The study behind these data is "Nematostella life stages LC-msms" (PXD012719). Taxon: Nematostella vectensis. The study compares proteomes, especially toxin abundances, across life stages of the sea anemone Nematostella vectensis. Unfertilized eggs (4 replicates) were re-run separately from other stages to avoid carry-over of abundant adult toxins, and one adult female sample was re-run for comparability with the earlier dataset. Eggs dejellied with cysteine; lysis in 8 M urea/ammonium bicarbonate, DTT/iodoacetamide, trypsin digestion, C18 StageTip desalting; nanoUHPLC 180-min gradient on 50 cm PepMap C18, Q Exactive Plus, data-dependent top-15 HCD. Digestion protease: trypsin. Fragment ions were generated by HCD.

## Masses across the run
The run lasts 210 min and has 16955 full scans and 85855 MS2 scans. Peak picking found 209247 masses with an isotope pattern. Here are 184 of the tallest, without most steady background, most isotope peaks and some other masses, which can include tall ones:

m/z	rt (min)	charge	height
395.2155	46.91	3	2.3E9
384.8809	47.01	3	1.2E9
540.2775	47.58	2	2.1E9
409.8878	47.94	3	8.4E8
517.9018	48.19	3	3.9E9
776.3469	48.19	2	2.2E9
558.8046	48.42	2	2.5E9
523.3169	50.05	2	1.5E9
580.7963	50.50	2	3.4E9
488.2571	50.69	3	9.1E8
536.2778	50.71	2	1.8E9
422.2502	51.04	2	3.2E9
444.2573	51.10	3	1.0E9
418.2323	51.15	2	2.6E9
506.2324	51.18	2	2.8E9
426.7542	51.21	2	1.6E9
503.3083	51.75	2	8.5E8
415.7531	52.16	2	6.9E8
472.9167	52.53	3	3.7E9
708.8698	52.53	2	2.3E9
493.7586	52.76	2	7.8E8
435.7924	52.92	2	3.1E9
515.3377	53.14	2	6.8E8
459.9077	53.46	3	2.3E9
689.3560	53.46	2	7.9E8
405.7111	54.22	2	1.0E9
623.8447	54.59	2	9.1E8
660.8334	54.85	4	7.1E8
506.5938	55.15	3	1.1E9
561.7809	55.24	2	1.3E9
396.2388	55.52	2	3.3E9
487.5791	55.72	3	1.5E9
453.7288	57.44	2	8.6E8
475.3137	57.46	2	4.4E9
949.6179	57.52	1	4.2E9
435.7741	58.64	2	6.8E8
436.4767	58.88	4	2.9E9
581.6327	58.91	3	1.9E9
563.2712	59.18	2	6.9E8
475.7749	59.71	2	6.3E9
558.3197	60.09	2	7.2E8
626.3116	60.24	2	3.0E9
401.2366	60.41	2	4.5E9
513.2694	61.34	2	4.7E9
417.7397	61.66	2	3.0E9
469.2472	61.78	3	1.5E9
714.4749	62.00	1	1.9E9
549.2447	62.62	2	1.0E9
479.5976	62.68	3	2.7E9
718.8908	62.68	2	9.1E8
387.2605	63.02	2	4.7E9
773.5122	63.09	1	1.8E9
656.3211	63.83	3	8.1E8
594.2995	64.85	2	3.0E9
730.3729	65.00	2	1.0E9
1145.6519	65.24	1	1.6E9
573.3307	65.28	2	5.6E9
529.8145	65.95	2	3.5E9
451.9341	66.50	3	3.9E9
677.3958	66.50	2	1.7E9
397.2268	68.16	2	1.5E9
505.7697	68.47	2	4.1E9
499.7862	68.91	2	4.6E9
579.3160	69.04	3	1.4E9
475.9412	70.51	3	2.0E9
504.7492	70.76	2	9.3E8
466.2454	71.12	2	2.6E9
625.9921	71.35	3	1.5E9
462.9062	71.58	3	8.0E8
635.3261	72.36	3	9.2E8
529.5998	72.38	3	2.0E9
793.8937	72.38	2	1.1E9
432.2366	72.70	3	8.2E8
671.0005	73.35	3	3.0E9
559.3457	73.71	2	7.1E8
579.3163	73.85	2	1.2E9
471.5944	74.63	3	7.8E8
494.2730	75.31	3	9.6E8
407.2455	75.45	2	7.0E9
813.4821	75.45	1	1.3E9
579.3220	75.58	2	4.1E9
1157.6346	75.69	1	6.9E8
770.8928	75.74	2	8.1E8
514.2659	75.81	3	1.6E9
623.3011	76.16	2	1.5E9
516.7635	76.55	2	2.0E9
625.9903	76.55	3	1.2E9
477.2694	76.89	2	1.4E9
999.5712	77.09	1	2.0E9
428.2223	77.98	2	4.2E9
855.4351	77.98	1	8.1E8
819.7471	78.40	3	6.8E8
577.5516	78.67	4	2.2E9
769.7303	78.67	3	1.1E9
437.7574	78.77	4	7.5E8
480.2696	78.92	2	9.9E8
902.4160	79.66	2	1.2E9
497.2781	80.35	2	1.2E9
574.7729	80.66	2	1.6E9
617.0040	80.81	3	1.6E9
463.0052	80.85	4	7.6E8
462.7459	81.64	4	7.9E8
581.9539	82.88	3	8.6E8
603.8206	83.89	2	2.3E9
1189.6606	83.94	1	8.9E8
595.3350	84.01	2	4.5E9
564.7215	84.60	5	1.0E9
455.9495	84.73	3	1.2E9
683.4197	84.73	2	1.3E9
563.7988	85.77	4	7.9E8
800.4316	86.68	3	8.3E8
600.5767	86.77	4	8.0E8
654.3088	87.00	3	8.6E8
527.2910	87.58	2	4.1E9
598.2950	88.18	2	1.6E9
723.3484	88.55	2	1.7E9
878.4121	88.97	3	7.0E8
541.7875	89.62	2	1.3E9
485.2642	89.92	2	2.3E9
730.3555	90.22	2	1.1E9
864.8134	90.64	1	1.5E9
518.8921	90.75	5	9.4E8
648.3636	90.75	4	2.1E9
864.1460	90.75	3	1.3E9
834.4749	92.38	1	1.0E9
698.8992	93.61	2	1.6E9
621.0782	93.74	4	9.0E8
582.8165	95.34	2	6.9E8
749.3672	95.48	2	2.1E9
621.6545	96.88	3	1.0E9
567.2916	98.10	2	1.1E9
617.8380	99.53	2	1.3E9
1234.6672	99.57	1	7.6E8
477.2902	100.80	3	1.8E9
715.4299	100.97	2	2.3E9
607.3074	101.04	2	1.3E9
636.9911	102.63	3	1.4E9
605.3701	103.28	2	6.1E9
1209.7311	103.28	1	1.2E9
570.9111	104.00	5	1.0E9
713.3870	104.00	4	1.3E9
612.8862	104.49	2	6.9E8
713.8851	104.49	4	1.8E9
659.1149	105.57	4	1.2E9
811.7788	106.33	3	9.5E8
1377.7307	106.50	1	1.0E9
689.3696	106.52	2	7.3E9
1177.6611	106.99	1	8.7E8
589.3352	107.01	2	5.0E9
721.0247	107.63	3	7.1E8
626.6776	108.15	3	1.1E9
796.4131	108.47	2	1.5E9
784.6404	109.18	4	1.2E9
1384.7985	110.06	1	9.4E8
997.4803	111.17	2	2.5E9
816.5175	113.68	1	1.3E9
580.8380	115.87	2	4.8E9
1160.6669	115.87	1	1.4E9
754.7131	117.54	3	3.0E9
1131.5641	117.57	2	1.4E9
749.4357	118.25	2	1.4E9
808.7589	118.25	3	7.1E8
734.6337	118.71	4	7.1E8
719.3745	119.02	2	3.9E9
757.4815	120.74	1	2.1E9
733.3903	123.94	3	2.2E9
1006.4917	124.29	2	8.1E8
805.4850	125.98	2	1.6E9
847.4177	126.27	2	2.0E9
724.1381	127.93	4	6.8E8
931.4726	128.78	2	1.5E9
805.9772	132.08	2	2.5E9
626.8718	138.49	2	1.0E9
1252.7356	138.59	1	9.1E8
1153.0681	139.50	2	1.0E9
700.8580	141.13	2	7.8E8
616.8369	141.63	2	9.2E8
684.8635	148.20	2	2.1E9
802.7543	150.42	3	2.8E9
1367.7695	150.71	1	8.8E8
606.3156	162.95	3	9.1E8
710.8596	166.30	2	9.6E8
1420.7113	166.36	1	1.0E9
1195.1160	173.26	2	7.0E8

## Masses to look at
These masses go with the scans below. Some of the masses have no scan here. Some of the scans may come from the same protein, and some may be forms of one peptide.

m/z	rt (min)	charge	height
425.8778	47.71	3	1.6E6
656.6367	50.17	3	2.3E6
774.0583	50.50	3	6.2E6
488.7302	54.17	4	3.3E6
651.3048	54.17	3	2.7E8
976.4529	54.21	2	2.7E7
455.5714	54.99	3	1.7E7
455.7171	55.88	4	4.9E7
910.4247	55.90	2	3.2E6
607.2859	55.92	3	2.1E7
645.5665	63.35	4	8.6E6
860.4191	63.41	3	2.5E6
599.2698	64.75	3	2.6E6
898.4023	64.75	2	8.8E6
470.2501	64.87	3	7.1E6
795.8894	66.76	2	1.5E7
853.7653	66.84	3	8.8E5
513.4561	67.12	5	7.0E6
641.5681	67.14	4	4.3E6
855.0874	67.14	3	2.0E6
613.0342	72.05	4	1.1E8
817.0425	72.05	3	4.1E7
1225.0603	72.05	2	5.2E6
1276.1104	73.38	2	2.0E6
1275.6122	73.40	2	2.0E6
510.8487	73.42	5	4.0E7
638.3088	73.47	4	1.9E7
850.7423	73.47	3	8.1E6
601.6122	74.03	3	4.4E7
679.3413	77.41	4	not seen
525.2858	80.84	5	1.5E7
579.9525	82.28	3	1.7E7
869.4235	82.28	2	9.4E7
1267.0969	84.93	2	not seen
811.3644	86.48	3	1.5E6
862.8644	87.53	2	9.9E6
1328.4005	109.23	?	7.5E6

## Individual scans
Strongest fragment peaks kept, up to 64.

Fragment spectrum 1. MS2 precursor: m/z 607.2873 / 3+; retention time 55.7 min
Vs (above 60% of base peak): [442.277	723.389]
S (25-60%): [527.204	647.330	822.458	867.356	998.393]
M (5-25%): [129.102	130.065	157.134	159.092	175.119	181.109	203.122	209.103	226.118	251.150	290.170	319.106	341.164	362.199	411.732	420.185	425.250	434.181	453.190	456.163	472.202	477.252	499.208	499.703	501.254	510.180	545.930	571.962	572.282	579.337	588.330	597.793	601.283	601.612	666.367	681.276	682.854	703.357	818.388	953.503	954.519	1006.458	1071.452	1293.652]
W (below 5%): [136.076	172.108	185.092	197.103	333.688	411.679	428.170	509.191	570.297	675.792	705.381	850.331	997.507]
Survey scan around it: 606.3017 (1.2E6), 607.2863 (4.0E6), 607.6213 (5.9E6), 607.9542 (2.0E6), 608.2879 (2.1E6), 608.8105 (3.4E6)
Fragment matches:
  175.119 y1+
  442.277 y4+
  579.337 y5+
  290.170 y5++
  666.367 y6+
  333.688 y6++
  723.389 y7+
  362.199 y7++
  822.458 y8+
  411.732 y8++
  953.503 y9+
  477.252 y9++
  570.297 y10++
  1293.652 y12+
  647.330 y12++
  682.854 y13++
  501.254 y14+++
  319.106 b3+
  456.163 b4+
  527.204 b5+
  681.276 b7+
  867.356 b8+
  434.181 b8++
  998.393 b9+
  499.703 b9++
  425.250 y4-NH3+
  705.381 y7-H2O+
  509.191 b5-H2O+
  428.170 a4+
  499.208 a5+
  601.283 parent-H2O+++
  601.612 parent-NH3+++
  181.109 internal HA-CO
  209.103 internal HA
  226.118 internal APG
  472.202 internal PGWM
  159.092 W immonium
Top candidate: C[+57.0215]GTHAPGWMVGSHPGLR (prob. 99%)
From: a variant or close relative of UMOD/GP2/OIT3-like D8C domain-containing protein (NEMVEDRAFT_v1g200164, A7RPI2)

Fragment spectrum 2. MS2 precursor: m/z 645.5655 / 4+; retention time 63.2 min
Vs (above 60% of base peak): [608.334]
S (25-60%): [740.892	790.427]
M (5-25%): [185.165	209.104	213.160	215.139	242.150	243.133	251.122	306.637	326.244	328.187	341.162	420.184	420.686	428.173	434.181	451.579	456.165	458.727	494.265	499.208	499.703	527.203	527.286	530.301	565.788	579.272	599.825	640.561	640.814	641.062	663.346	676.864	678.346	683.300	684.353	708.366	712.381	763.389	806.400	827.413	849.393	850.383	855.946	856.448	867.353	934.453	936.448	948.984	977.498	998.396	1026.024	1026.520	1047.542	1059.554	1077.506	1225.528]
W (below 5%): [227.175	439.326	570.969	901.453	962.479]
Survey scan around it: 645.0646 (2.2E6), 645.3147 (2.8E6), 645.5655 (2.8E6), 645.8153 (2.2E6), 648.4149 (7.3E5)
Fragment matches:
  456.165 b4+
  527.203 b5+
  867.353 b8+
  434.181 b8++
  998.396 b9+
  499.703 b9++
  1225.528 b12+
  428.173 a4+
  499.208 a5+
  641.062 parent-H2O++++
Top candidate: C[+57.0215]GTHAPGWMVGAHPTLAQGM[+15.9949]VTRK (prob. 60%); alternatively something unlisted (prob. 40%)
From: a variant or close relative of UMOD/GP2/OIT3-like D8C domain-containing protein (NEMVEDRAFT_v1g200164, A7RPI2), if the peptide is right

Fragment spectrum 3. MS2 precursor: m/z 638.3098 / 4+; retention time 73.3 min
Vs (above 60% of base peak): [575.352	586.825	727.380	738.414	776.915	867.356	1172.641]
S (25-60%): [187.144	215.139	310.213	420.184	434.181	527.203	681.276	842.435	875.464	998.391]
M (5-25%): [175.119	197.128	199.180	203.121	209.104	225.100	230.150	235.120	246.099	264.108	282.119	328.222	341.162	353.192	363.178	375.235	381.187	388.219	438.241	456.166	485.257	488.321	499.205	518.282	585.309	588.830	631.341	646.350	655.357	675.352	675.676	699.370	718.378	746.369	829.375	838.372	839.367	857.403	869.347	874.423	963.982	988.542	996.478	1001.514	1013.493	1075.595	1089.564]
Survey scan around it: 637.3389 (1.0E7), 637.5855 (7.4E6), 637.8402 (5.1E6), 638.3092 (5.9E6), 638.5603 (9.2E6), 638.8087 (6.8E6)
Fragment matches:
  175.119 y1+
  375.235 y3+
  488.321 y4+
  575.352 y5+
  738.414 y6+
  875.464 y7+
  438.241 y7++
  1075.595 y9+
  1172.641 y10+
  586.825 y10++
  655.357 y11++
  727.380 y13++
  485.257 y13+++
  776.915 y14++
  518.282 y14+++
  842.435 y15++
  963.982 y17++
  675.352 y18+++
  456.166 b4+
  527.203 b5+
  264.108 b5++
  681.276 b7+
  867.356 b8+
  434.181 b8++
  998.391 b9+
  838.372 b16++
  646.350 y11-H2O++
  718.378 y13-H2O++
  829.375 b16-H2O++
  499.205 a5+
  839.367 a8+
  209.104 internal HA
  225.100 internal SH
  235.120 internal HP
  282.119 internal GSH
  341.162 internal PGW
  363.178 internal HAPG
  381.187 internal VGSH
Top candidate: C[+57.0215]GTHAPGWMVGSHPSLHYSLVTR (prob. 99%)
From: a variant or close relative of UMOD/GP2/OIT3-like D8C domain-containing protein (NEMVEDRAFT_v1g200164, A7RPI2)

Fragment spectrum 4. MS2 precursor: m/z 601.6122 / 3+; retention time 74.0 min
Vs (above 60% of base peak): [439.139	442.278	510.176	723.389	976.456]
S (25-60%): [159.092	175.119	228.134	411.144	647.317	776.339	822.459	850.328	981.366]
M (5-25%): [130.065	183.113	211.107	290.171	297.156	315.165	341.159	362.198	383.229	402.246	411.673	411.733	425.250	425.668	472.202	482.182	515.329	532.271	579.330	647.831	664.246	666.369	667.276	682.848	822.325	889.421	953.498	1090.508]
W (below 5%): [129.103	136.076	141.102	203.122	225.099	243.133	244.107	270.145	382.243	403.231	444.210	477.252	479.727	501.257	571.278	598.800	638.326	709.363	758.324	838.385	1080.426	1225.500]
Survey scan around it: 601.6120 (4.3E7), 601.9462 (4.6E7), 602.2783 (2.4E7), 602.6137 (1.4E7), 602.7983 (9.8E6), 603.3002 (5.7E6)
Relative to scan 1, the neutral mass is about 17.03 Da lighter. Shared peaks include that scan's y7+, y7++, y8+, y8++, y9+, y9++, y13++ and y14+++. Shifted by that mass, divided by the ion's charge: that scan's b4+ to 439.139, b5+ to 510.176, b7+ to 664.246, b8+ to 850.328, b8++ to 425.668.
Fragment matches:
  175.119 y1+
  442.278 y4+
  579.330 y5+
  290.171 y5++
  666.369 y6+
  723.389 y7+
  362.198 y7++
  822.459 y8+
  411.733 y8++
  953.498 y9+
  477.252 y9++
  598.800 y11++
  682.848 y13++
  501.257 y14+++
  439.139 b4+
  510.176 b5+
  664.246 b7+
  850.328 b8+
  425.668 b8++
  981.366 b9+
  425.250 y4-NH3+
  638.326 y12-H2O++
  482.182 b9-H2O++
  411.144 a4+
  225.099 internal SH
  244.107 internal GW
  341.159 internal PGW
  472.202 internal PGWM
  159.092 W immonium
Top candidate: C[+39.9949]GTHAPGWMVGSHPGLR (prob. 70%); alternatively something unlisted (prob. 30%)
From: a variant or close relative of UMOD/GP2/OIT3-like D8C domain-containing protein (NEMVEDRAFT_v1g200164, A7RPI2), if the peptide is right

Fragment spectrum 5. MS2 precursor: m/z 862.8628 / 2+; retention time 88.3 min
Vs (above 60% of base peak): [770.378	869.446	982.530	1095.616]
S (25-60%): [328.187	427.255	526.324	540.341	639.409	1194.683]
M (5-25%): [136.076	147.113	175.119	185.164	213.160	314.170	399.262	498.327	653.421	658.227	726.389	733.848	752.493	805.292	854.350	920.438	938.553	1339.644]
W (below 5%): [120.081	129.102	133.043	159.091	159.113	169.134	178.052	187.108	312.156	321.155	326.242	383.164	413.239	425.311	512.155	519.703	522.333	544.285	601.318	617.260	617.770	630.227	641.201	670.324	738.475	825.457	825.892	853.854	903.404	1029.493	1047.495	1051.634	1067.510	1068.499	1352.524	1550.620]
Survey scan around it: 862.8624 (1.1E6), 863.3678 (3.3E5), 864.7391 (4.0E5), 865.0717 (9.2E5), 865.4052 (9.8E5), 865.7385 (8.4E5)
Fragment matches:
  175.119 y1+
  920.438 y7+
  1067.510 y8+
  733.848 y11++
  658.227 b5+
  805.292 b6+
  1550.620 b12+
  321.155 y2-NH3+
  903.404 y7-NH3+
  512.155 b4-NH3+
  641.201 b5-NH3+
  630.227 a5+
  853.854 parent-H2O++
  854.350 parent-NH3++
  120.081 F immonium
  136.076 Y immonium
  159.091 W immonium
Top candidate: C[+39.9949]DRNEFPGNQWYR (prob. 40%); alternatively something unlisted (prob. 60%)
From: a variant or close relative of UMOD/GP2/OIT3-like D8C domain-containing protein (NEMVEDRAFT_v1g200164, A7RPI2), if the peptide is right

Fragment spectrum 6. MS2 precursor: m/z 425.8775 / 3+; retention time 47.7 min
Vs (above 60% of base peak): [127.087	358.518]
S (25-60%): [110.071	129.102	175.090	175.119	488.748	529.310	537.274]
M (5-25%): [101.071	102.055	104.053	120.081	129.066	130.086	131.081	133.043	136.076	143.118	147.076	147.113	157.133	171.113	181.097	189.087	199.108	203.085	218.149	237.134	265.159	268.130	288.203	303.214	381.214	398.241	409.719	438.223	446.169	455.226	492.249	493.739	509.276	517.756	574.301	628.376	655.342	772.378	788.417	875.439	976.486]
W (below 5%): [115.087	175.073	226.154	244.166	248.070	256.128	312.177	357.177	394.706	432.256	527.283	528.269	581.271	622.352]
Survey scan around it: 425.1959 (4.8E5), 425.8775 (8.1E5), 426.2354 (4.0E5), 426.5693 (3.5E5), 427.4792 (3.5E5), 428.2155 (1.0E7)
Fragment matches:
  175.119 y1+
  303.214 y2+
  432.256 y3+
  529.310 y4+
  265.159 y4++
  628.376 y5+
  394.706 y6++
  875.439 y7+
  438.223 y7++
  976.486 y8+
  488.748 y8++
  537.274 y9++
  358.518 y9+++
  203.085 b2+
  528.269 y9-H2O++
  175.090 a2+
  446.169 internal PTSC[+57.0215]
  102.055 E immonium
  104.053 M immonium
  133.043 C(cam) immonium
Top candidate: AMPTSC[+57.0215]VPEKR (prob. 99%)
From: a variant or close relative of UMOD/GP2/OIT3-like D8C domain-containing protein (NEMVEDRAFT_v1g200164, A7RPI2)

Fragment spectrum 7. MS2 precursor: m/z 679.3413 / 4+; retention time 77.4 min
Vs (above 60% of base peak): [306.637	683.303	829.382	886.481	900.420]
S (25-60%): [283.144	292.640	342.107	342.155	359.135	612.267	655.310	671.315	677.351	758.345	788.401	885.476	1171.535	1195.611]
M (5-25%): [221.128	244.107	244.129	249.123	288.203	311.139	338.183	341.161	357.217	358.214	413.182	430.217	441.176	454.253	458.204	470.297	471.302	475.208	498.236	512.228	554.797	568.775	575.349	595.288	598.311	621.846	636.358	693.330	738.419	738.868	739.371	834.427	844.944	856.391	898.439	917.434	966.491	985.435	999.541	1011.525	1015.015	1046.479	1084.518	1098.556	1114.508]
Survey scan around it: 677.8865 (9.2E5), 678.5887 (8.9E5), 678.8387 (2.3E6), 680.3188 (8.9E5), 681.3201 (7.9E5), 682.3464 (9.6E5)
Fragment matches:
  575.349 y5+
  738.419 y6+
  898.439 y7+
  1011.525 y8+
  1098.556 y9+
  1195.611 y10+
  598.311 y10++
  738.868 y13++
  788.401 y14++
  844.944 y15++
  966.491 y17++
  1015.015 y18++
  475.208 b4+
  612.267 b5+
  306.637 b5++
  683.303 b6+
  342.155 b6++
  512.228 b9++
  568.775 b10++
  357.217 y3-H2O+
  358.214 y3-NH3+
  655.310 a6+
  244.129 internal VGS
  341.161 internal PGW
  458.204 internal PSLC[+57.0215]
  739.371 y13++ iso1
Top candidate: RC[+57.0215]GTHAPGWIVGSHPSLC[+57.0215]YSLVTR via the M+3 peak (prob. 99%)
From: a variant or close relative of UMOD/GP2/OIT3-like D8C domain-containing protein (NEMVEDRAFT_v1g200164, A7RPI2)

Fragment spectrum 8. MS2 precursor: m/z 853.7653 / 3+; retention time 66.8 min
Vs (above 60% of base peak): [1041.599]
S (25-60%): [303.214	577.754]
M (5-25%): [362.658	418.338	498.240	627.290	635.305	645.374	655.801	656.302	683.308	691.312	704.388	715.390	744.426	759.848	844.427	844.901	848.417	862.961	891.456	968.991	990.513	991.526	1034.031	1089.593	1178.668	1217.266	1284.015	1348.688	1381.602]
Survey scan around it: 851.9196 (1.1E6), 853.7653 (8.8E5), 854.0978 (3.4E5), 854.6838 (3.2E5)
Fragment matches:
  744.426 y7+
  1041.599 y10+
  1178.668 y11+
  683.308 b6+
  577.754 b10++
  627.290 b11++
  655.801 b12++
  1381.602 b13+
  691.312 b13++
  759.848 b14++
  1034.031 y20-H2O++
  656.302 b12++ iso1
Top candidate: RC[+57.0215]GTHAPGWMVGAHPTVAQGLVTR (prob. 90%)
From: a variant or close relative of UMOD/GP2/OIT3-like D8C domain-containing protein (NEMVEDRAFT_v1g200164, A7RPI2)

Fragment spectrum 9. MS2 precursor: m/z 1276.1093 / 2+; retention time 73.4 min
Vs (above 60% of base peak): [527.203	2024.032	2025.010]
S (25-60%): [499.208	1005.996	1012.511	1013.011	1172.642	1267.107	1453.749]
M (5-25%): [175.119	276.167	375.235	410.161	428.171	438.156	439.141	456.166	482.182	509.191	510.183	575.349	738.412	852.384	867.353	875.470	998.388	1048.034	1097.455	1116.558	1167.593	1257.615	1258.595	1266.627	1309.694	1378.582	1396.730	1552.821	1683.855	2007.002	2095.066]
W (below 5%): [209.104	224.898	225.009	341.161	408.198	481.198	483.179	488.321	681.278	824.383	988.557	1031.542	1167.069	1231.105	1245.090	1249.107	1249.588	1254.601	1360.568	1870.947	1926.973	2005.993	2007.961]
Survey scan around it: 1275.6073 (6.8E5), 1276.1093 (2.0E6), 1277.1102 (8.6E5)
Fragment matches:
  175.119 y1+
  276.167 y2+
  375.235 y3+
  488.321 y4+
  575.349 y5+
  738.412 y6+
  875.470 y7+
  988.557 y8+
  1172.642 y10+
  1309.694 y11+
  1396.730 y12+
  1453.749 y13+
  1552.821 y14+
  1683.855 y15+
  1926.973 y17+
  2024.032 y18+
  1012.511 y18++
  2095.066 y19+
  1048.034 y19++
  1116.558 y20++
  1167.069 y21++
  456.166 b4+
  527.203 b5+
  681.278 b7+
  867.353 b8+
  998.388 b9+
  1097.455 b10+
  1378.582 b13+
  2005.993 y18-H2O+
  2007.002 y18-NH3+
  438.156 b4-H2O+
  509.191 b5-H2O+
  1360.568 b13-H2O+
  428.171 a4+
  499.208 a5+
  1267.107 parent-NH3++
  209.104 internal HA
  341.161 internal PGW
  1013.011 y18++ iso1
Top candidate: C[+57.0215]GTHAPGWMVGSHPSLHYSLVTR via the M+1 peak (prob. 99%)
From: a variant or close relative of UMOD/GP2/OIT3-like D8C domain-containing protein (NEMVEDRAFT_v1g200164, A7RPI2)

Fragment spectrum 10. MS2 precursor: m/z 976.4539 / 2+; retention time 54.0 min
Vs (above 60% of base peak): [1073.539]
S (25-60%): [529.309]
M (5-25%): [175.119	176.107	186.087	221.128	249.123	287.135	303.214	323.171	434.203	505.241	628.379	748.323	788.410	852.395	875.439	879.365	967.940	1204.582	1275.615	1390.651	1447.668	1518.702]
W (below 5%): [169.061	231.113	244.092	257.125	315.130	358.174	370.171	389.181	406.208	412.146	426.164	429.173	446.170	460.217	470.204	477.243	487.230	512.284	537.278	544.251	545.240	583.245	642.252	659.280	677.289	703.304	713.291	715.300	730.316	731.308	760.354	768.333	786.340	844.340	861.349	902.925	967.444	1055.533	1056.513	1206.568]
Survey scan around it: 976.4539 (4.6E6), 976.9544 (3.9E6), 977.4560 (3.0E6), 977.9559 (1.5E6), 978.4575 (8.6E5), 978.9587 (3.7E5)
Relative to scan 6, the neutral mass is about 676.28 Da heavier. The peaks in common include that scan's y1+, y2+, y4+, y5+, y7+ and y9++. Shifted by that mass: that scan's b2+ to 879.365 (b9+ here).
Fragment matches:
  175.119 y1+
  303.214 y2+
  529.309 y4+
  628.379 y5+
  788.410 y6+
  875.439 y7+
  1073.539 y9+
  537.278 y9++
  1204.582 y10+
  1275.615 y11+
  1390.651 y12+
  1447.668 y13+
  1518.702 y14+
  852.395 y16++
  902.925 y17++
  249.123 b2+
  434.203 b4+
  505.241 b5+
  677.289 b7+
  748.323 b8+
  879.365 b9+
  512.284 y4-NH3+
  1055.533 y9-H2O+
  1056.513 y9-NH3+
  231.113 b2-H2O+
  487.230 b5-H2O+
  544.251 b6-H2O+
  545.240 b6-NH3+
  659.280 b7-H2O+
  730.316 b8-H2O+
  861.349 b9-H2O+
  221.128 a2+
  406.208 a4+
  477.243 a5+
  967.444 parent-H2O++
  967.940 parent-NH3++
  186.087 internal GQ
  244.092 internal AGN[+0.9840]
  257.125 internal GQA
  287.135 internal TGQ
  315.130 internal AGN[+0.9840]A
  358.174 internal TGQA
  446.170 internal PTSC[+57.0215]
Top candidate: FTGQAGN[+0.9840]AMPTSC[+57.0215]VPEKR (prob. 99%)
From: a variant or close relative of UMOD/GP2/OIT3-like D8C domain-containing protein (NEMVEDRAFT_v1g200164, A7RPI2)

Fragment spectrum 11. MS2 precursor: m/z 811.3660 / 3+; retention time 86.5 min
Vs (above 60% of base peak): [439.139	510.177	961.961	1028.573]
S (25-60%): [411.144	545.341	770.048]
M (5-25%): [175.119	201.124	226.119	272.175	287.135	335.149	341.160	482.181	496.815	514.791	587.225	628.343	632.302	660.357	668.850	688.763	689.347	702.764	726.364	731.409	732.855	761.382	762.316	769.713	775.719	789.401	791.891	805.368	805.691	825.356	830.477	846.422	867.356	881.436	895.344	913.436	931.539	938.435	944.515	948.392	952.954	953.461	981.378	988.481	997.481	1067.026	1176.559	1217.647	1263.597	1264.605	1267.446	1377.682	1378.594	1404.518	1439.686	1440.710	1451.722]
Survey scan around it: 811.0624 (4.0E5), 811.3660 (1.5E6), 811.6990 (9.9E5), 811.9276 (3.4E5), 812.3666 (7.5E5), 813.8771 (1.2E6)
Fragment matches:
  175.119 y1+
  545.341 y5+
  731.409 y7+
  830.477 y8+
  1028.573 y10+
  514.791 y10++
  668.850 y13++
  1451.722 y14+
  726.364 y14++
  791.891 y15++
  913.436 y17++
  961.961 y18++
  997.481 y19++
  439.139 b4+
  510.177 b5+
  981.378 b9+
  1404.518 b13+
  702.764 b13++
  952.954 y18-H2O++
  988.481 y19-H2O++
  482.181 b9-H2O++
  411.144 a4+
  805.368 parent-H2O+++
  805.691 parent-NH3+++
  201.124 internal TV
  226.119 internal APG
  341.160 internal PGW
  587.225 internal PGWMD
  953.461 y18-H2O++ iso1
Top candidate: C[+39.9949]GTHAPGWMDGNHPTVADGIVTR (prob. 70%); alternatively something unlisted (prob. 30%)
From: a variant or close relative of UMOD/GP2/OIT3-like D8C domain-containing protein (NEMVEDRAFT_v1g200164, A7RPI2), if the peptide is right

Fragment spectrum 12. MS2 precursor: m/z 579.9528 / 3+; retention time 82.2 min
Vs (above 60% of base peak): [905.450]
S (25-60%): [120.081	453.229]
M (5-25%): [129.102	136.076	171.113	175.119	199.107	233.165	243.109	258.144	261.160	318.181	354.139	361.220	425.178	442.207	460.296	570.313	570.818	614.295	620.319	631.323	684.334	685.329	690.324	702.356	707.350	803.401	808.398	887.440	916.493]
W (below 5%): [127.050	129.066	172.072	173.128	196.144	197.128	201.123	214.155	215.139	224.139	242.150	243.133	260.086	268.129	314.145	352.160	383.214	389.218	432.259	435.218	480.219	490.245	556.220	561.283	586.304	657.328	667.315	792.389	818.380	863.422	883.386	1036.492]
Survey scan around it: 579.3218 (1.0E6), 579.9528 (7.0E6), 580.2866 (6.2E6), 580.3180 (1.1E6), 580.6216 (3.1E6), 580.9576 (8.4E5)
Fragment matches:
  175.119 y1+
  361.220 y3+
  620.319 y5+
  707.350 y6+
  808.398 y7+
  905.450 y8+
  453.229 y8++
  1036.492 y9+
  261.160 b2+
  318.181 b3+
  389.218 b4+
  631.323 b7+
  702.356 b8+
  690.324 y6-NH3+
  887.440 y8-H2O+
  614.295 b7-NH3+
  685.329 b8-NH3+
  233.165 a2+
  129.066 internal GA
  171.113 internal LG
  172.072 internal GN
  199.107 internal PT
  242.150 internal LGA
  243.109 internal AGN
  314.145 internal AAGN
  120.081 F immonium
Top candidate: FLGAAGNAMPTSC[+57.0215]VSVR (prob. 99%)
From: a variant or close relative of UMOD/GP2/OIT3-like D8C domain-containing protein (NEMVEDRAFT_v1g200164, A7RPI2)

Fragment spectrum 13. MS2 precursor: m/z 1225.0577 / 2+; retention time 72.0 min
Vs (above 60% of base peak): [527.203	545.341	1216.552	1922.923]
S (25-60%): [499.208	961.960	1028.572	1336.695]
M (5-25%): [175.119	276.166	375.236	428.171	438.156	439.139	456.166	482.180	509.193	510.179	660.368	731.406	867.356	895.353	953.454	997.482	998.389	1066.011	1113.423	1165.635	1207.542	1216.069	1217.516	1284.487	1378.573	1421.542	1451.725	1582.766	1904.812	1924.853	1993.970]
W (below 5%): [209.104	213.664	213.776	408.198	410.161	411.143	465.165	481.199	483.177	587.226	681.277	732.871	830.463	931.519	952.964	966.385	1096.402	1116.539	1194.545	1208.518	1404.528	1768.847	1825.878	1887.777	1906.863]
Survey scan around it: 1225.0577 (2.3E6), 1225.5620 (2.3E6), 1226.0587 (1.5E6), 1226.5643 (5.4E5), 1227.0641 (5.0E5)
Fragment matches:
  175.119 y1+
  276.166 y2+
  375.236 y3+
  545.341 y5+
  660.368 y6+
  731.406 y7+
  931.519 y9+
  1028.572 y10+
  1165.635 y11+
  1336.695 y13+
  1451.725 y14+
  1582.766 y15+
  1768.847 y16+
  1825.878 y17+
  1922.923 y18+
  961.960 y18++
  1993.970 y19+
  997.482 y19++
  1066.011 y20++
  1116.539 y21++
  456.166 b4+
  527.203 b5+
  681.277 b7+
  867.356 b8+
  998.389 b9+
  1113.423 b10+
  1284.487 b12+
  1421.542 b13+
  952.964 y18-H2O++
  953.454 y18-NH3++
  438.156 b4-H2O+
  509.193 b5-H2O+
  1404.528 b13-NH3+
  428.171 a4+
  499.208 a5+
  1216.552 parent-NH3++
  209.104 internal HA
  587.226 internal PGWMD
Top candidate: C[+57.0215]GTHAPGWMDGNHPTVADGIVTR (prob. 99%)
From: a variant or close relative of UMOD/GP2/OIT3-like D8C domain-containing protein (NEMVEDRAFT_v1g200164, A7RPI2)

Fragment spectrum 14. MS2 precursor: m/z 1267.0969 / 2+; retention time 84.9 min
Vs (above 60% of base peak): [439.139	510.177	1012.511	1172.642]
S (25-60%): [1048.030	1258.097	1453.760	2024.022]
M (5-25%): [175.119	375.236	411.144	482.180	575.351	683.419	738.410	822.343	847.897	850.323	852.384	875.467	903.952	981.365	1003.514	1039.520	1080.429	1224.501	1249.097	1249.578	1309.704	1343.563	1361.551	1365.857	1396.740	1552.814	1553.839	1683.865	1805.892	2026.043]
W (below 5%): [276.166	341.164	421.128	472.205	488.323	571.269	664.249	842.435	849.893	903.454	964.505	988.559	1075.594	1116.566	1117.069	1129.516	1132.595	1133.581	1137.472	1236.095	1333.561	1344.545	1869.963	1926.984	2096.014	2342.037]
Against scan 3, this peptide measures about 17.03 Da lighter. The peaks in common include scan 3's y3+, y4+, y5+, y6+, y7+, y9+, y10+ and y15++. Moved by the same mass: scan 3's b4+ to 439.139, b5+ to 510.177, b7+ to 664.249, b8+ to 850.323, b9+ to 981.365.
Fragment matches:
  175.119 y1+
  276.166 y2+
  375.236 y3+
  488.323 y4+
  575.351 y5+
  738.410 y6+
  875.467 y7+
  988.559 y8+
  1075.594 y9+
  1172.642 y10+
  1309.704 y11+
  1396.740 y12+
  1453.760 y13+
  1552.814 y14+
  1683.865 y15+
  842.435 y15++
  1869.963 y16+
  1926.984 y17+
  2024.022 y18+
  1012.511 y18++
  1048.030 y19++
  1116.566 y20++
  439.139 b4+
  510.177 b5+
  664.249 b7+
  850.323 b8+
  981.365 b9+
  1080.429 b10+
  1137.472 b11+
  1224.501 b12+
  1361.551 b13+
  1129.516 b21++
  1003.514 y18-H2O++
  1039.520 y19-NH3++
  421.128 b4-H2O+
  411.144 a4+
  482.180 a5+
  1333.561 a13+
  1258.097 parent-H2O++
  341.164 internal PGW
  472.205 internal PGWM
  571.269 internal PGWMV
  1117.069 y20++ iso1
Top candidate: C[+39.9949]GTHAPGWMVGSHPSLHYSLVTR (prob. 70%); alternatively something unlisted (prob. 30%)
From: a variant or close relative of UMOD/GP2/OIT3-like D8C domain-containing protein (NEMVEDRAFT_v1g200164, A7RPI2), if the peptide is right

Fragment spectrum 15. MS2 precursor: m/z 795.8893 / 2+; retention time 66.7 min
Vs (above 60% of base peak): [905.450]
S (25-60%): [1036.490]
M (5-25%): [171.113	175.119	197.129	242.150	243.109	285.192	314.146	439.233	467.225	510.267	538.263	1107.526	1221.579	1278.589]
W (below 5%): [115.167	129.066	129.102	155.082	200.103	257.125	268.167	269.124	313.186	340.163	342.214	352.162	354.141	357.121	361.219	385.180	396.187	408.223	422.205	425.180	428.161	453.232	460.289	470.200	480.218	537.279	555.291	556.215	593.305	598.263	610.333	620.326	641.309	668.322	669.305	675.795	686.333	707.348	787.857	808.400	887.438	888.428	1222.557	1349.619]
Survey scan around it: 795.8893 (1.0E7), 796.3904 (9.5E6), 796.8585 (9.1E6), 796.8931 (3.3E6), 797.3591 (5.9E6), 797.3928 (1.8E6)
Relative to scan 12, this peptide measures about 147.07 Da lighter. Recurring here: scan 12's y1+, y3+, y5+, y6+, y7+, y8+, y8++ and y9+. Shifted by that mass: that scan's b3+ to 171.113 (b2+ here), b4+ to 242.150 (b3+ here), b8+ to 555.291 (b7+ here).
Fragment matches:
  175.119 y1+
  361.219 y3+
  460.289 y4+
  620.326 y5+
  707.348 y6+
  808.400 y7+
  905.450 y8+
  453.232 y8++
  1036.490 y9+
  1107.526 y10+
  1221.579 y11+
  1278.589 y12+
  1349.619 y13+
  171.113 b2+
  242.150 b3+
  313.186 b4+
  555.291 b7+
  686.333 b8+
  887.438 y8-H2O+
  888.428 y8-NH3+
  467.225 b6-NH3+
  537.279 b7-H2O+
  538.263 b7-NH3+
  668.322 b8-H2O+
  669.305 b8-NH3+
  285.192 a4+
  129.066 internal GA
  200.103 internal GAA
  243.109 internal AGN
  257.125 internal GAAG
  314.146 internal AAGN
Top candidate: LGAAGNAMPTSC[+57.0215]VSVR (prob. 99%)
From: a variant or close relative of UMOD/GP2/OIT3-like D8C domain-containing protein (NEMVEDRAFT_v1g200164, A7RPI2)

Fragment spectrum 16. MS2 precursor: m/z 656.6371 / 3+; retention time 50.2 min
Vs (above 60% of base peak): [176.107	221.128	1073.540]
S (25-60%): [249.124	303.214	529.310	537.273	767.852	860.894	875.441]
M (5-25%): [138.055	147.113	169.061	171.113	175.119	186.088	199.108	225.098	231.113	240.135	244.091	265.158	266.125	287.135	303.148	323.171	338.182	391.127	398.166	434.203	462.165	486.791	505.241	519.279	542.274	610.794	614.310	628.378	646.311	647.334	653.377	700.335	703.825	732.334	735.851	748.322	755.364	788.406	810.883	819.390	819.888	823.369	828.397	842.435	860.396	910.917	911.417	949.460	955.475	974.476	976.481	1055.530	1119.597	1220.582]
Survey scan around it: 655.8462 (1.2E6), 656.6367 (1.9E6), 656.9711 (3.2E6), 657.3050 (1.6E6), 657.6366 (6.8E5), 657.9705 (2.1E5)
Compared with scan 10, the neutral mass is about 16.00 Da heavier. The peaks in common include that scan's y1+, y2+, y4+, y5+, y6+, y7+, y9+ and y9++. Shifted by that mass, divided by the ion's charge: that scan's y10+ to 1220.582, y16++ to 860.396, y17++ to 910.917.
Fragment matches:
  175.119 y1+
  303.214 y2+
  529.310 y4+
  265.158 y4++
  628.378 y5+
  788.406 y6+
  875.441 y7+
  976.481 y8+
  1073.540 y9+
  537.273 y9++
  1220.582 y10+
  610.794 y10++
  646.311 y11++
  703.825 y12++
  732.334 y13++
  767.852 y14++
  860.396 y16++
  910.917 y17++
  249.124 b2+
  434.203 b4+
  505.241 b5+
  748.322 b8+
  1055.530 y9-H2O+
  614.310 y11-CH4SO++
  700.335 y13-CH4SO++
  735.851 y14-CH4SO++
  823.369 y15-NH3++
  828.397 y16-CH4SO++
  231.113 b2-H2O+
  221.128 a2+
  171.113 internal PT-CO
  186.088 internal GQ
  199.108 internal PT
  244.091 internal AGN[+0.9840]
  287.135 internal TGQ
  391.127 internal GN[+0.9840]AM[+15.9949]
  860.894 y16++ iso1
  911.417 y17++ iso1
Top candidate: FTGQAGN[+0.9840]AM[+15.9949]PTSC[+57.0215]VPEKR (prob. 98%)
From: a variant or close relative of UMOD/GP2/OIT3-like D8C domain-containing protein (NEMVEDRAFT_v1g200164, A7RPI2)

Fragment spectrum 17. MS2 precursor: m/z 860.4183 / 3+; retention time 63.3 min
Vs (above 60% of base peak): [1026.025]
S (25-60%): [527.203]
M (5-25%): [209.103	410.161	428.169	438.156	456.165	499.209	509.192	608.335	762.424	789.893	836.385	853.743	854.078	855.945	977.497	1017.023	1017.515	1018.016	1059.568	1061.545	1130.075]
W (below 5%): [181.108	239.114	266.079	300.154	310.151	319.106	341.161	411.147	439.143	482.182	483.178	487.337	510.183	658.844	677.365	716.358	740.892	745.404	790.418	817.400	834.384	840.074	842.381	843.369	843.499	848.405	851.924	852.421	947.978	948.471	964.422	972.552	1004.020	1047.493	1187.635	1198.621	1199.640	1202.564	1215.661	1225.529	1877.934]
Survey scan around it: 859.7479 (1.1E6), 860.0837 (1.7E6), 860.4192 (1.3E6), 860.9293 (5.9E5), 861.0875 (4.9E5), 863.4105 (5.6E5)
Fragment matches:
  790.418 y15++
  855.945 y16++
  977.497 y18++
  1026.025 y19++
  1061.545 y20++
  1130.075 y21++
  1017.023 y19-H2O++
  1017.515 y19-NH3++
  438.156 b4-H2O+
  509.192 b5-H2O+
  853.743 parent-H2O+++
  854.078 parent-NH3+++
  1018.016 y19-NH3++ iso1
Top candidate: C[+57.0215]GTHAPGWMDGNHPTVADGIVTRK via the M+2 peak (prob. 90%)
From: a variant or close relative of UMOD/GP2/OIT3-like D8C domain-containing protein (NEMVEDRAFT_v1g200164, A7RPI2)

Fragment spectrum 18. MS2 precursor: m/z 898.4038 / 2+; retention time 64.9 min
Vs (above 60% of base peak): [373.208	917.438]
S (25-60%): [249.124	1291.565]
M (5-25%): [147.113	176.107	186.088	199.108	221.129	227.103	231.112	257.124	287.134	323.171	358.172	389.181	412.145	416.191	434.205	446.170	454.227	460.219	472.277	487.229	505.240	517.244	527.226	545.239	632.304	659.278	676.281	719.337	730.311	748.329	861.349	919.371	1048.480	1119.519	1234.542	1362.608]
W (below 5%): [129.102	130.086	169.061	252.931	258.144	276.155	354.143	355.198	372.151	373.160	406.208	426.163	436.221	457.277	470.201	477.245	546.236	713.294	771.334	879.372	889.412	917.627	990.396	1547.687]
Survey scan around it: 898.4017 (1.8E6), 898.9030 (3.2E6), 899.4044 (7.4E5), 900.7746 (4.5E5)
Compared with scan 10, this peptide measures about 156.10 Da lighter. Shared peaks include that scan's b2+, b4+, b5+, b8+ and b9+. Shifted by that mass: that scan's y2+ to 147.113 (y1+ here), y4+ to 373.208 (y3+ here), y5+ to 472.277 (y4+ here), y6+ to 632.304 (y5+ here), y7+ to 719.337 (y6+ here).
Fragment matches:
  147.113 y1+
  276.155 y2+
  373.208 y3+
  472.277 y4+
  632.304 y5+
  719.337 y6+
  917.438 y8+
  1048.480 y9+
  1119.519 y10+
  1234.542 y11+
  1291.565 y12+
  1362.608 y13+
  1547.687 y15+
  249.124 b2+
  434.205 b4+
  505.240 b5+
  748.329 b8+
  879.372 b9+
  129.102 y1-H2O+
  130.086 y1-NH3+
  258.144 y2-H2O+
  355.198 y3-H2O+
  231.112 b2-H2O+
  416.191 b4-H2O+
  487.229 b5-H2O+
  545.239 b6-NH3+
  659.278 b7-H2O+
  730.311 b8-H2O+
  861.349 b9-H2O+
  221.129 a2+
  406.208 a4+
  477.245 a5+
  186.088 internal GQ
  199.108 internal PT
  227.103 internal PE
  257.124 internal GQA
  287.134 internal TGQ
  358.172 internal TGQA
  372.151 internal QAGN[+0.9840]
  446.170 internal PTSC[+57.0215]
Top candidate: FTGQAGN[+0.9840]AMPTSC[+57.0215]VPEK (prob. 99%)
From: a variant or close relative of UMOD/GP2/OIT3-like D8C domain-containing protein (NEMVEDRAFT_v1g200164, A7RPI2)

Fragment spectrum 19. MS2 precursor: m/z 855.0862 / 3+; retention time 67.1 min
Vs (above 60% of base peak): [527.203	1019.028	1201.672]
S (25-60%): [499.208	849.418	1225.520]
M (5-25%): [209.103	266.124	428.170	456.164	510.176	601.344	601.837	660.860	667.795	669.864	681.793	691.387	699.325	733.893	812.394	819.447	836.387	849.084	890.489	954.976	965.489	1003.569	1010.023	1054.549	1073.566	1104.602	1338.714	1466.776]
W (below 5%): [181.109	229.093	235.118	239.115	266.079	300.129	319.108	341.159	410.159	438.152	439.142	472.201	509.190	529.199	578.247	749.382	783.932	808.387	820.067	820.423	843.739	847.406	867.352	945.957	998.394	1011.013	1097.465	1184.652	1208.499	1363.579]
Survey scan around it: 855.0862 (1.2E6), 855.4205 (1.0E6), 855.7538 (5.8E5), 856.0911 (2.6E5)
Fragment matches:
  691.387 y6+
  819.447 y7+
  890.489 y8+
  1003.569 y9+
  1104.602 y10+
  1201.672 y11+
  601.344 y11++
  1338.714 y12+
  669.864 y12++
  1466.776 y14+
  733.893 y14++
  1019.028 y19++
  1054.549 y20++
  319.108 b3+
  456.164 b4+
  527.203 b5+
  867.352 b8+
  998.394 b9+
  1097.465 b10+
  1225.520 b12+
  681.793 b13++
  1184.652 y11-NH3+
  660.860 y12-H2O++
  1010.023 y19-H2O++
  438.152 b4-H2O+
  509.190 b5-H2O+
  428.170 a4+
  499.208 a5+
  849.084 parent-H2O+++
  849.418 parent-NH3+++
  181.109 internal HA-CO
  209.103 internal HA
  235.118 internal HP
  239.115 internal TH
  266.124 internal GAH
  341.159 internal PGW
  472.201 internal PGWM
Top candidate: C[+57.0215]GTHAPGWMVGAHPTLAQGMVTRK (prob. 99%)
From: a variant or close relative of UMOD/GP2/OIT3-like D8C domain-containing protein (NEMVEDRAFT_v1g200164, A7RPI2)

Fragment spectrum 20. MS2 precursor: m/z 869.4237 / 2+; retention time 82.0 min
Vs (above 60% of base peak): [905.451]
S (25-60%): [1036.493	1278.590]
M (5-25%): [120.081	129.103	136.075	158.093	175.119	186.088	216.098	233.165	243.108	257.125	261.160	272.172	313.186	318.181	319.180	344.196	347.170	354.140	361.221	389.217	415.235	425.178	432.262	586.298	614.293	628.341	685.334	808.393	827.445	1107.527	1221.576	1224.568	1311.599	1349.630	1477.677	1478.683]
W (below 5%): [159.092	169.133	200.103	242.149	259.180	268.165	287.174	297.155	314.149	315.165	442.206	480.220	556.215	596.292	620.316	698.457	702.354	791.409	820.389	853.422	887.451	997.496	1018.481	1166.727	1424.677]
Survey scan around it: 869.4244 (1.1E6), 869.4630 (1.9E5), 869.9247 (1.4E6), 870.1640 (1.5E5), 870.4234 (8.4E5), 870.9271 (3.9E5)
The same neutral mass as scan 12, in a different charge state and at about the same time. The peaks in common include that scan's b4+, b8+, y1+, y3+, y5+, y7+, y8+ and y9+.
Fragment matches:
  175.119 y1+
  361.221 y3+
  620.316 y5+
  808.393 y7+
  905.451 y8+
  1036.493 y9+
  1107.527 y10+
  1221.576 y11+
  1278.590 y12+
  1349.630 y13+
  1477.677 y15+
  261.160 b2+
  318.181 b3+
  389.217 b4+
  702.354 b8+
  158.093 y1-NH3+
  344.196 y3-NH3+
  887.451 y8-H2O+
  1018.481 y9-H2O+
  614.293 b7-NH3+
  685.334 b8-NH3+
  233.165 a2+
  186.088 internal NA
  200.103 internal GAA
  242.149 internal LGA
  243.108 internal AGN
  257.125 internal GAAG
  313.186 internal LGAA
  120.081 F immonium
  1478.683 y15+ iso1
Top candidate: FLGAAGNAMPTSC[+57.0215]VSVR (prob. 99%)
From: a variant or close relative of UMOD/GP2/OIT3-like D8C domain-containing protein (NEMVEDRAFT_v1g200164, A7RPI2)

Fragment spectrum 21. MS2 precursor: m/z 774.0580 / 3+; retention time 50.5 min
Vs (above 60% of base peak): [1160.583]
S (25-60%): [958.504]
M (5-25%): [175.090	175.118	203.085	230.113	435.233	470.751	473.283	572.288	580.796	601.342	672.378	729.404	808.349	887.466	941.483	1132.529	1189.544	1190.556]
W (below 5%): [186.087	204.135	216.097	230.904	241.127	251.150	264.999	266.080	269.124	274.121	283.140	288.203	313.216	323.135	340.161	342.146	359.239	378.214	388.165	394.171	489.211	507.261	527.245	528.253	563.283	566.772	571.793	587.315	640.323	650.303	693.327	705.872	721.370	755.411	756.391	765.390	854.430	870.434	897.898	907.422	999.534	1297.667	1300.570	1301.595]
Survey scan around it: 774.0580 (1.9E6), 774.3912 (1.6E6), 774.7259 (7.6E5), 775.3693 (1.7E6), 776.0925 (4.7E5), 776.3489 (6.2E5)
Fragment matches:
  175.118 y1+
  288.203 y2+
  359.239 y3+
  473.283 y4+
  601.342 y5+
  672.378 y6+
  887.466 y8+
  958.504 y9+
  1160.583 y11+
  580.796 y11++
  755.411 y7-H2O+
  756.391 y7-NH3+
  378.214 y7-H2O++
  435.233 y8-H2O++
  941.483 y9-NH3+
  470.751 y9-H2O++
  571.793 y11-H2O++
  572.288 y11-NH3++
  870.434 b8-H2O+
  175.090 internal AM-CO
  186.087 internal AN
  203.085 internal AM
  216.097 internal NT
  251.150 internal LH
  274.121 internal AMA
  388.165 internal AMAN
Top candidate: SYKMLHGADRAMANTAQNALR via the M+1 peak (prob. 90%)
From: a variant or close relative of UMOD/GP2/OIT3-like D8C domain-containing protein (NEMVEDRAFT_v1g200164, A7RPI2)

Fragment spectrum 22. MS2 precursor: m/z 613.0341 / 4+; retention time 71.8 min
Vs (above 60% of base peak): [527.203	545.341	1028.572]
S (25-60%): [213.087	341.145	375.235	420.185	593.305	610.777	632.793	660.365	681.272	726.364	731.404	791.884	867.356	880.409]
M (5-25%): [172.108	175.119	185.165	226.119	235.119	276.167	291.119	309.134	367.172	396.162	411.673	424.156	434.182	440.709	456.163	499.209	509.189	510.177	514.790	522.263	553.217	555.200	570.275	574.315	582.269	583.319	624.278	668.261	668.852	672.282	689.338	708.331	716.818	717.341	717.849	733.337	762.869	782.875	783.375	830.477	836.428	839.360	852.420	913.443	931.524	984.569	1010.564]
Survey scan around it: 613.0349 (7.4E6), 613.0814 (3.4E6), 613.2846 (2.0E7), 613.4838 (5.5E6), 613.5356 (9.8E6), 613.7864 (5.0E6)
The same neutral mass as scan 13, in a different charge state and at about the same time. Recurring here: scan 13's y1+, y2+, y3+, y5+, y6+, y7+, y9+ and y10+.
Fragment matches:
  175.119 y1+
  276.167 y2+
  375.235 y3+
  545.341 y5+
  660.365 y6+
  731.404 y7+
  830.477 y8+
  931.524 y9+
  1028.572 y10+
  514.790 y10++
  583.319 y11++
  668.852 y13++
  726.364 y14++
  791.884 y15++
  913.443 y17++
  456.163 b4+
  527.203 b5+
  681.272 b7+
  341.145 b7++
  867.356 b8+
  434.182 b8++
  1010.564 y10-H2O+
  574.315 y11-H2O++
  717.849 y14-NH3++
  782.875 y15-H2O++
  783.375 y15-NH3++
  509.189 b5-H2O+
  499.209 a5+
  839.360 a8+
  226.119 internal APG
  235.119 internal HP
  367.172 internal GTHA
  424.156 internal DGNH
Top candidate: C[+57.0215]GTHAPGWMDGNHPTVADGIVTR (prob. 99%)
From: a variant or close relative of UMOD/GP2/OIT3-like D8C domain-containing protein (NEMVEDRAFT_v1g200164, A7RPI2)

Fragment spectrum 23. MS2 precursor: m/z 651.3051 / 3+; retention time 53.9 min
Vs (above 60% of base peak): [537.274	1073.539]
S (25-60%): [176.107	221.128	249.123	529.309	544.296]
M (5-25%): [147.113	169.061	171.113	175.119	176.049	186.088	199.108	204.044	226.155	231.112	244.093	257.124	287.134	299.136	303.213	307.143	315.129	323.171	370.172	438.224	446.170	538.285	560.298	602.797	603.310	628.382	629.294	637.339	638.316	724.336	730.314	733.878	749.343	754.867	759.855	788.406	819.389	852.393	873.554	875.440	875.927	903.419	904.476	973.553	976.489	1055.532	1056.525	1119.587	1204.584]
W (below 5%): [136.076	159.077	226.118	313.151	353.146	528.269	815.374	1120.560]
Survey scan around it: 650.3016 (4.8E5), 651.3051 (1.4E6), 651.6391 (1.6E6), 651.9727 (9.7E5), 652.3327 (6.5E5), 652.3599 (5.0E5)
Same neutral mass as scan 10, in a different charge state and at about the same time. Shared peaks include that scan's y4+, y5+, y6+, y7+, y9+, y9++, y10+ and y16++.
Fragment matches:
  175.119 y1+
  303.213 y2+
  529.309 y4+
  628.382 y5+
  788.406 y6+
  875.440 y7+
  438.224 y7++
  976.489 y8+
  1073.539 y9+
  537.274 y9++
  1204.584 y10+
  602.797 y10++
  638.316 y11++
  724.336 y13++
  759.855 y14++
  852.393 y16++
  249.123 b2+
  1055.532 y9-H2O+
  1056.525 y9-NH3+
  528.269 y9-H2O++
  815.374 y15-NH3++
  231.112 b2-H2O+
  730.314 b8-H2O+
  221.128 a2+
  159.077 internal TG
  171.113 internal PT-CO
  186.088 internal GQ
  199.108 internal PT
  244.093 internal AGN[+0.9840]
  257.124 internal GQA
  287.134 internal TGQ
  315.129 internal AGN[+0.9840]A
  446.170 internal PTSC[+57.0215]
Top candidate: FTGQAGN[+0.9840]AMPTSC[+57.0215]VPEKR (prob. 98%)
From: a variant or close relative of UMOD/GP2/OIT3-like D8C domain-containing protein (NEMVEDRAFT_v1g200164, A7RPI2)

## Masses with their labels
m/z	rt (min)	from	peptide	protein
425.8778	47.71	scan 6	AMPTSC[+57.0215]VPEKR	a variant or close relative of UMOD/GP2/OIT3-like D8C domain-containing protein (A7RPI2)
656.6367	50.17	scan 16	FTGQAGN[+0.9840]AM[+15.9949]PTSC[+57.0215]VPEKR	a variant or close relative of UMOD/GP2/OIT3-like D8C domain-containing protein (A7RPI2)
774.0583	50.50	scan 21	SYKMLHGADRAMANTAQNALR via the M+1 peak	a variant or close relative of UMOD/GP2/OIT3-like D8C domain-containing protein (A7RPI2)
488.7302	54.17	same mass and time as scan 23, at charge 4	FTGQAGN[+0.9840]AMPTSC[+57.0215]VPEKR	a variant or close relative of UMOD/GP2/OIT3-like D8C domain-containing protein (A7RPI2)
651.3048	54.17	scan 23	FTGQAGN[+0.9840]AMPTSC[+57.0215]VPEKR	a variant or close relative of UMOD/GP2/OIT3-like D8C domain-containing protein (A7RPI2)
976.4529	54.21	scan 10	FTGQAGN[+0.9840]AMPTSC[+57.0215]VPEKR	a variant or close relative of UMOD/GP2/OIT3-like D8C domain-containing protein (A7RPI2)
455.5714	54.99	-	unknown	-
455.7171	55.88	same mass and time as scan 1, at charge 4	C[+57.0215]GTHAPGWMVGSHPGLR	a variant or close relative of UMOD/GP2/OIT3-like D8C domain-containing protein (A7RPI2)
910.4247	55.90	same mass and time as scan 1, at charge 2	C[+57.0215]GTHAPGWMVGSHPGLR	a variant or close relative of UMOD/GP2/OIT3-like D8C domain-containing protein (A7RPI2)
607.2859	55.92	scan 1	C[+57.0215]GTHAPGWMVGSHPGLR	a variant or close relative of UMOD/GP2/OIT3-like D8C domain-containing protein (A7RPI2)
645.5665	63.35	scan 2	C[+57.0215]GTHAPGWMVGAHPTLAQGM[+15.9949]VTRK (uncertain)	a variant or close relative of UMOD/GP2/OIT3-like D8C domain-containing protein (A7RPI2), if the peptide is right
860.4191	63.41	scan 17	C[+57.0215]GTHAPGWMDGNHPTVADGIVTRK via the M+2 peak	a variant or close relative of UMOD/GP2/OIT3-like D8C domain-containing protein (A7RPI2)
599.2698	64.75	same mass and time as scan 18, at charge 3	FTGQAGN[+0.9840]AMPTSC[+57.0215]VPEK	a variant or close relative of UMOD/GP2/OIT3-like D8C domain-containing protein (A7RPI2)
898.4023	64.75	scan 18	FTGQAGN[+0.9840]AMPTSC[+57.0215]VPEK	a variant or close relative of UMOD/GP2/OIT3-like D8C domain-containing protein (A7RPI2)
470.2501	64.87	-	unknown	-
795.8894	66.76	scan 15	LGAAGNAMPTSC[+57.0215]VSVR	a variant or close relative of UMOD/GP2/OIT3-like D8C domain-containing protein (A7RPI2)
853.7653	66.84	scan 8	RC[+57.0215]GTHAPGWMVGAHPTVAQGLVTR	a variant or close relative of UMOD/GP2/OIT3-like D8C domain-containing protein (A7RPI2)
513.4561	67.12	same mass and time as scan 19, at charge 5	C[+57.0215]GTHAPGWMVGAHPTLAQGMVTRK	a variant or close relative of UMOD/GP2/OIT3-like D8C domain-containing protein (A7RPI2)
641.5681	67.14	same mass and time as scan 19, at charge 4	C[+57.0215]GTHAPGWMVGAHPTLAQGMVTRK	a variant or close relative of UMOD/GP2/OIT3-like D8C domain-containing protein (A7RPI2)
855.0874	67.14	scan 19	C[+57.0215]GTHAPGWMVGAHPTLAQGMVTRK	a variant or close relative of UMOD/GP2/OIT3-like D8C domain-containing protein (A7RPI2)
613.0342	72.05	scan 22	C[+57.0215]GTHAPGWMDGNHPTVADGIVTR	a variant or close relative of UMOD/GP2/OIT3-like D8C domain-containing protein (A7RPI2)
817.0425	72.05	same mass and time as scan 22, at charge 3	C[+57.0215]GTHAPGWMDGNHPTVADGIVTR	a variant or close relative of UMOD/GP2/OIT3-like D8C domain-containing protein (A7RPI2)
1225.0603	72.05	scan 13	C[+57.0215]GTHAPGWMDGNHPTVADGIVTR	a variant or close relative of UMOD/GP2/OIT3-like D8C domain-containing protein (A7RPI2)
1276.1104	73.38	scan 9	C[+57.0215]GTHAPGWMVGSHPSLHYSLVTR via the M+1 peak	a variant or close relative of UMOD/GP2/OIT3-like D8C domain-containing protein (A7RPI2)
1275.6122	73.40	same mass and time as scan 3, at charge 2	C[+57.0215]GTHAPGWMVGSHPSLHYSLVTR	a variant or close relative of UMOD/GP2/OIT3-like D8C domain-containing protein (A7RPI2)
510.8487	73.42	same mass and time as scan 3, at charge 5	C[+57.0215]GTHAPGWMVGSHPSLHYSLVTR	a variant or close relative of UMOD/GP2/OIT3-like D8C domain-containing protein (A7RPI2)
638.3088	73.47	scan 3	C[+57.0215]GTHAPGWMVGSHPSLHYSLVTR	a variant or close relative of UMOD/GP2/OIT3-like D8C domain-containing protein (A7RPI2)
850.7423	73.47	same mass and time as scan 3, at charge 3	C[+57.0215]GTHAPGWMVGSHPSLHYSLVTR	a variant or close relative of UMOD/GP2/OIT3-like D8C domain-containing protein (A7RPI2)
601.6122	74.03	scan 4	C[+39.9949]GTHAPGWMVGSHPGLR (uncertain)	a variant or close relative of UMOD/GP2/OIT3-like D8C domain-containing protein (A7RPI2), if the peptide is right
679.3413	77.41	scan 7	RC[+57.0215]GTHAPGWIVGSHPSLC[+57.0215]YSLVTR via the M+3 peak	a variant or close relative of UMOD/GP2/OIT3-like D8C domain-containing protein (A7RPI2)
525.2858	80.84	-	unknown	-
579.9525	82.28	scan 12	FLGAAGNAMPTSC[+57.0215]VSVR	a variant or close relative of UMOD/GP2/OIT3-like D8C domain-containing protein (A7RPI2)
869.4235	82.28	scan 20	FLGAAGNAMPTSC[+57.0215]VSVR	a variant or close relative of UMOD/GP2/OIT3-like D8C domain-containing protein (A7RPI2)
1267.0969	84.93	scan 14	C[+39.9949]GTHAPGWMVGSHPSLHYSLVTR (uncertain)	a variant or close relative of UMOD/GP2/OIT3-like D8C domain-containing protein (A7RPI2), if the peptide is right
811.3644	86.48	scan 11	C[+39.9949]GTHAPGWMDGNHPTVADGIVTR (uncertain)	a variant or close relative of UMOD/GP2/OIT3-like D8C domain-containing protein (A7RPI2), if the peptide is right
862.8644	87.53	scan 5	C[+39.9949]DRNEFPGNQWYR (only a guess)	a variant or close relative of UMOD/GP2/OIT3-like D8C domain-containing protein (A7RPI2), if the peptide is right
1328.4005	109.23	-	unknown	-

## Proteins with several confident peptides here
- Scans 1, 3, 6, 7, 8, 9, 10, 12, 13, 15, 16, 17, 18, 19, 20, 21, 22 and 23: 13 peptides of UMOD/GP2/OIT3-like D8C domain-containing protein (NEMVEDRAFT_v1g200164, A7RPI2) or of its close relatives. Scans 2, 4, 5, 11 and 14 may belong here too.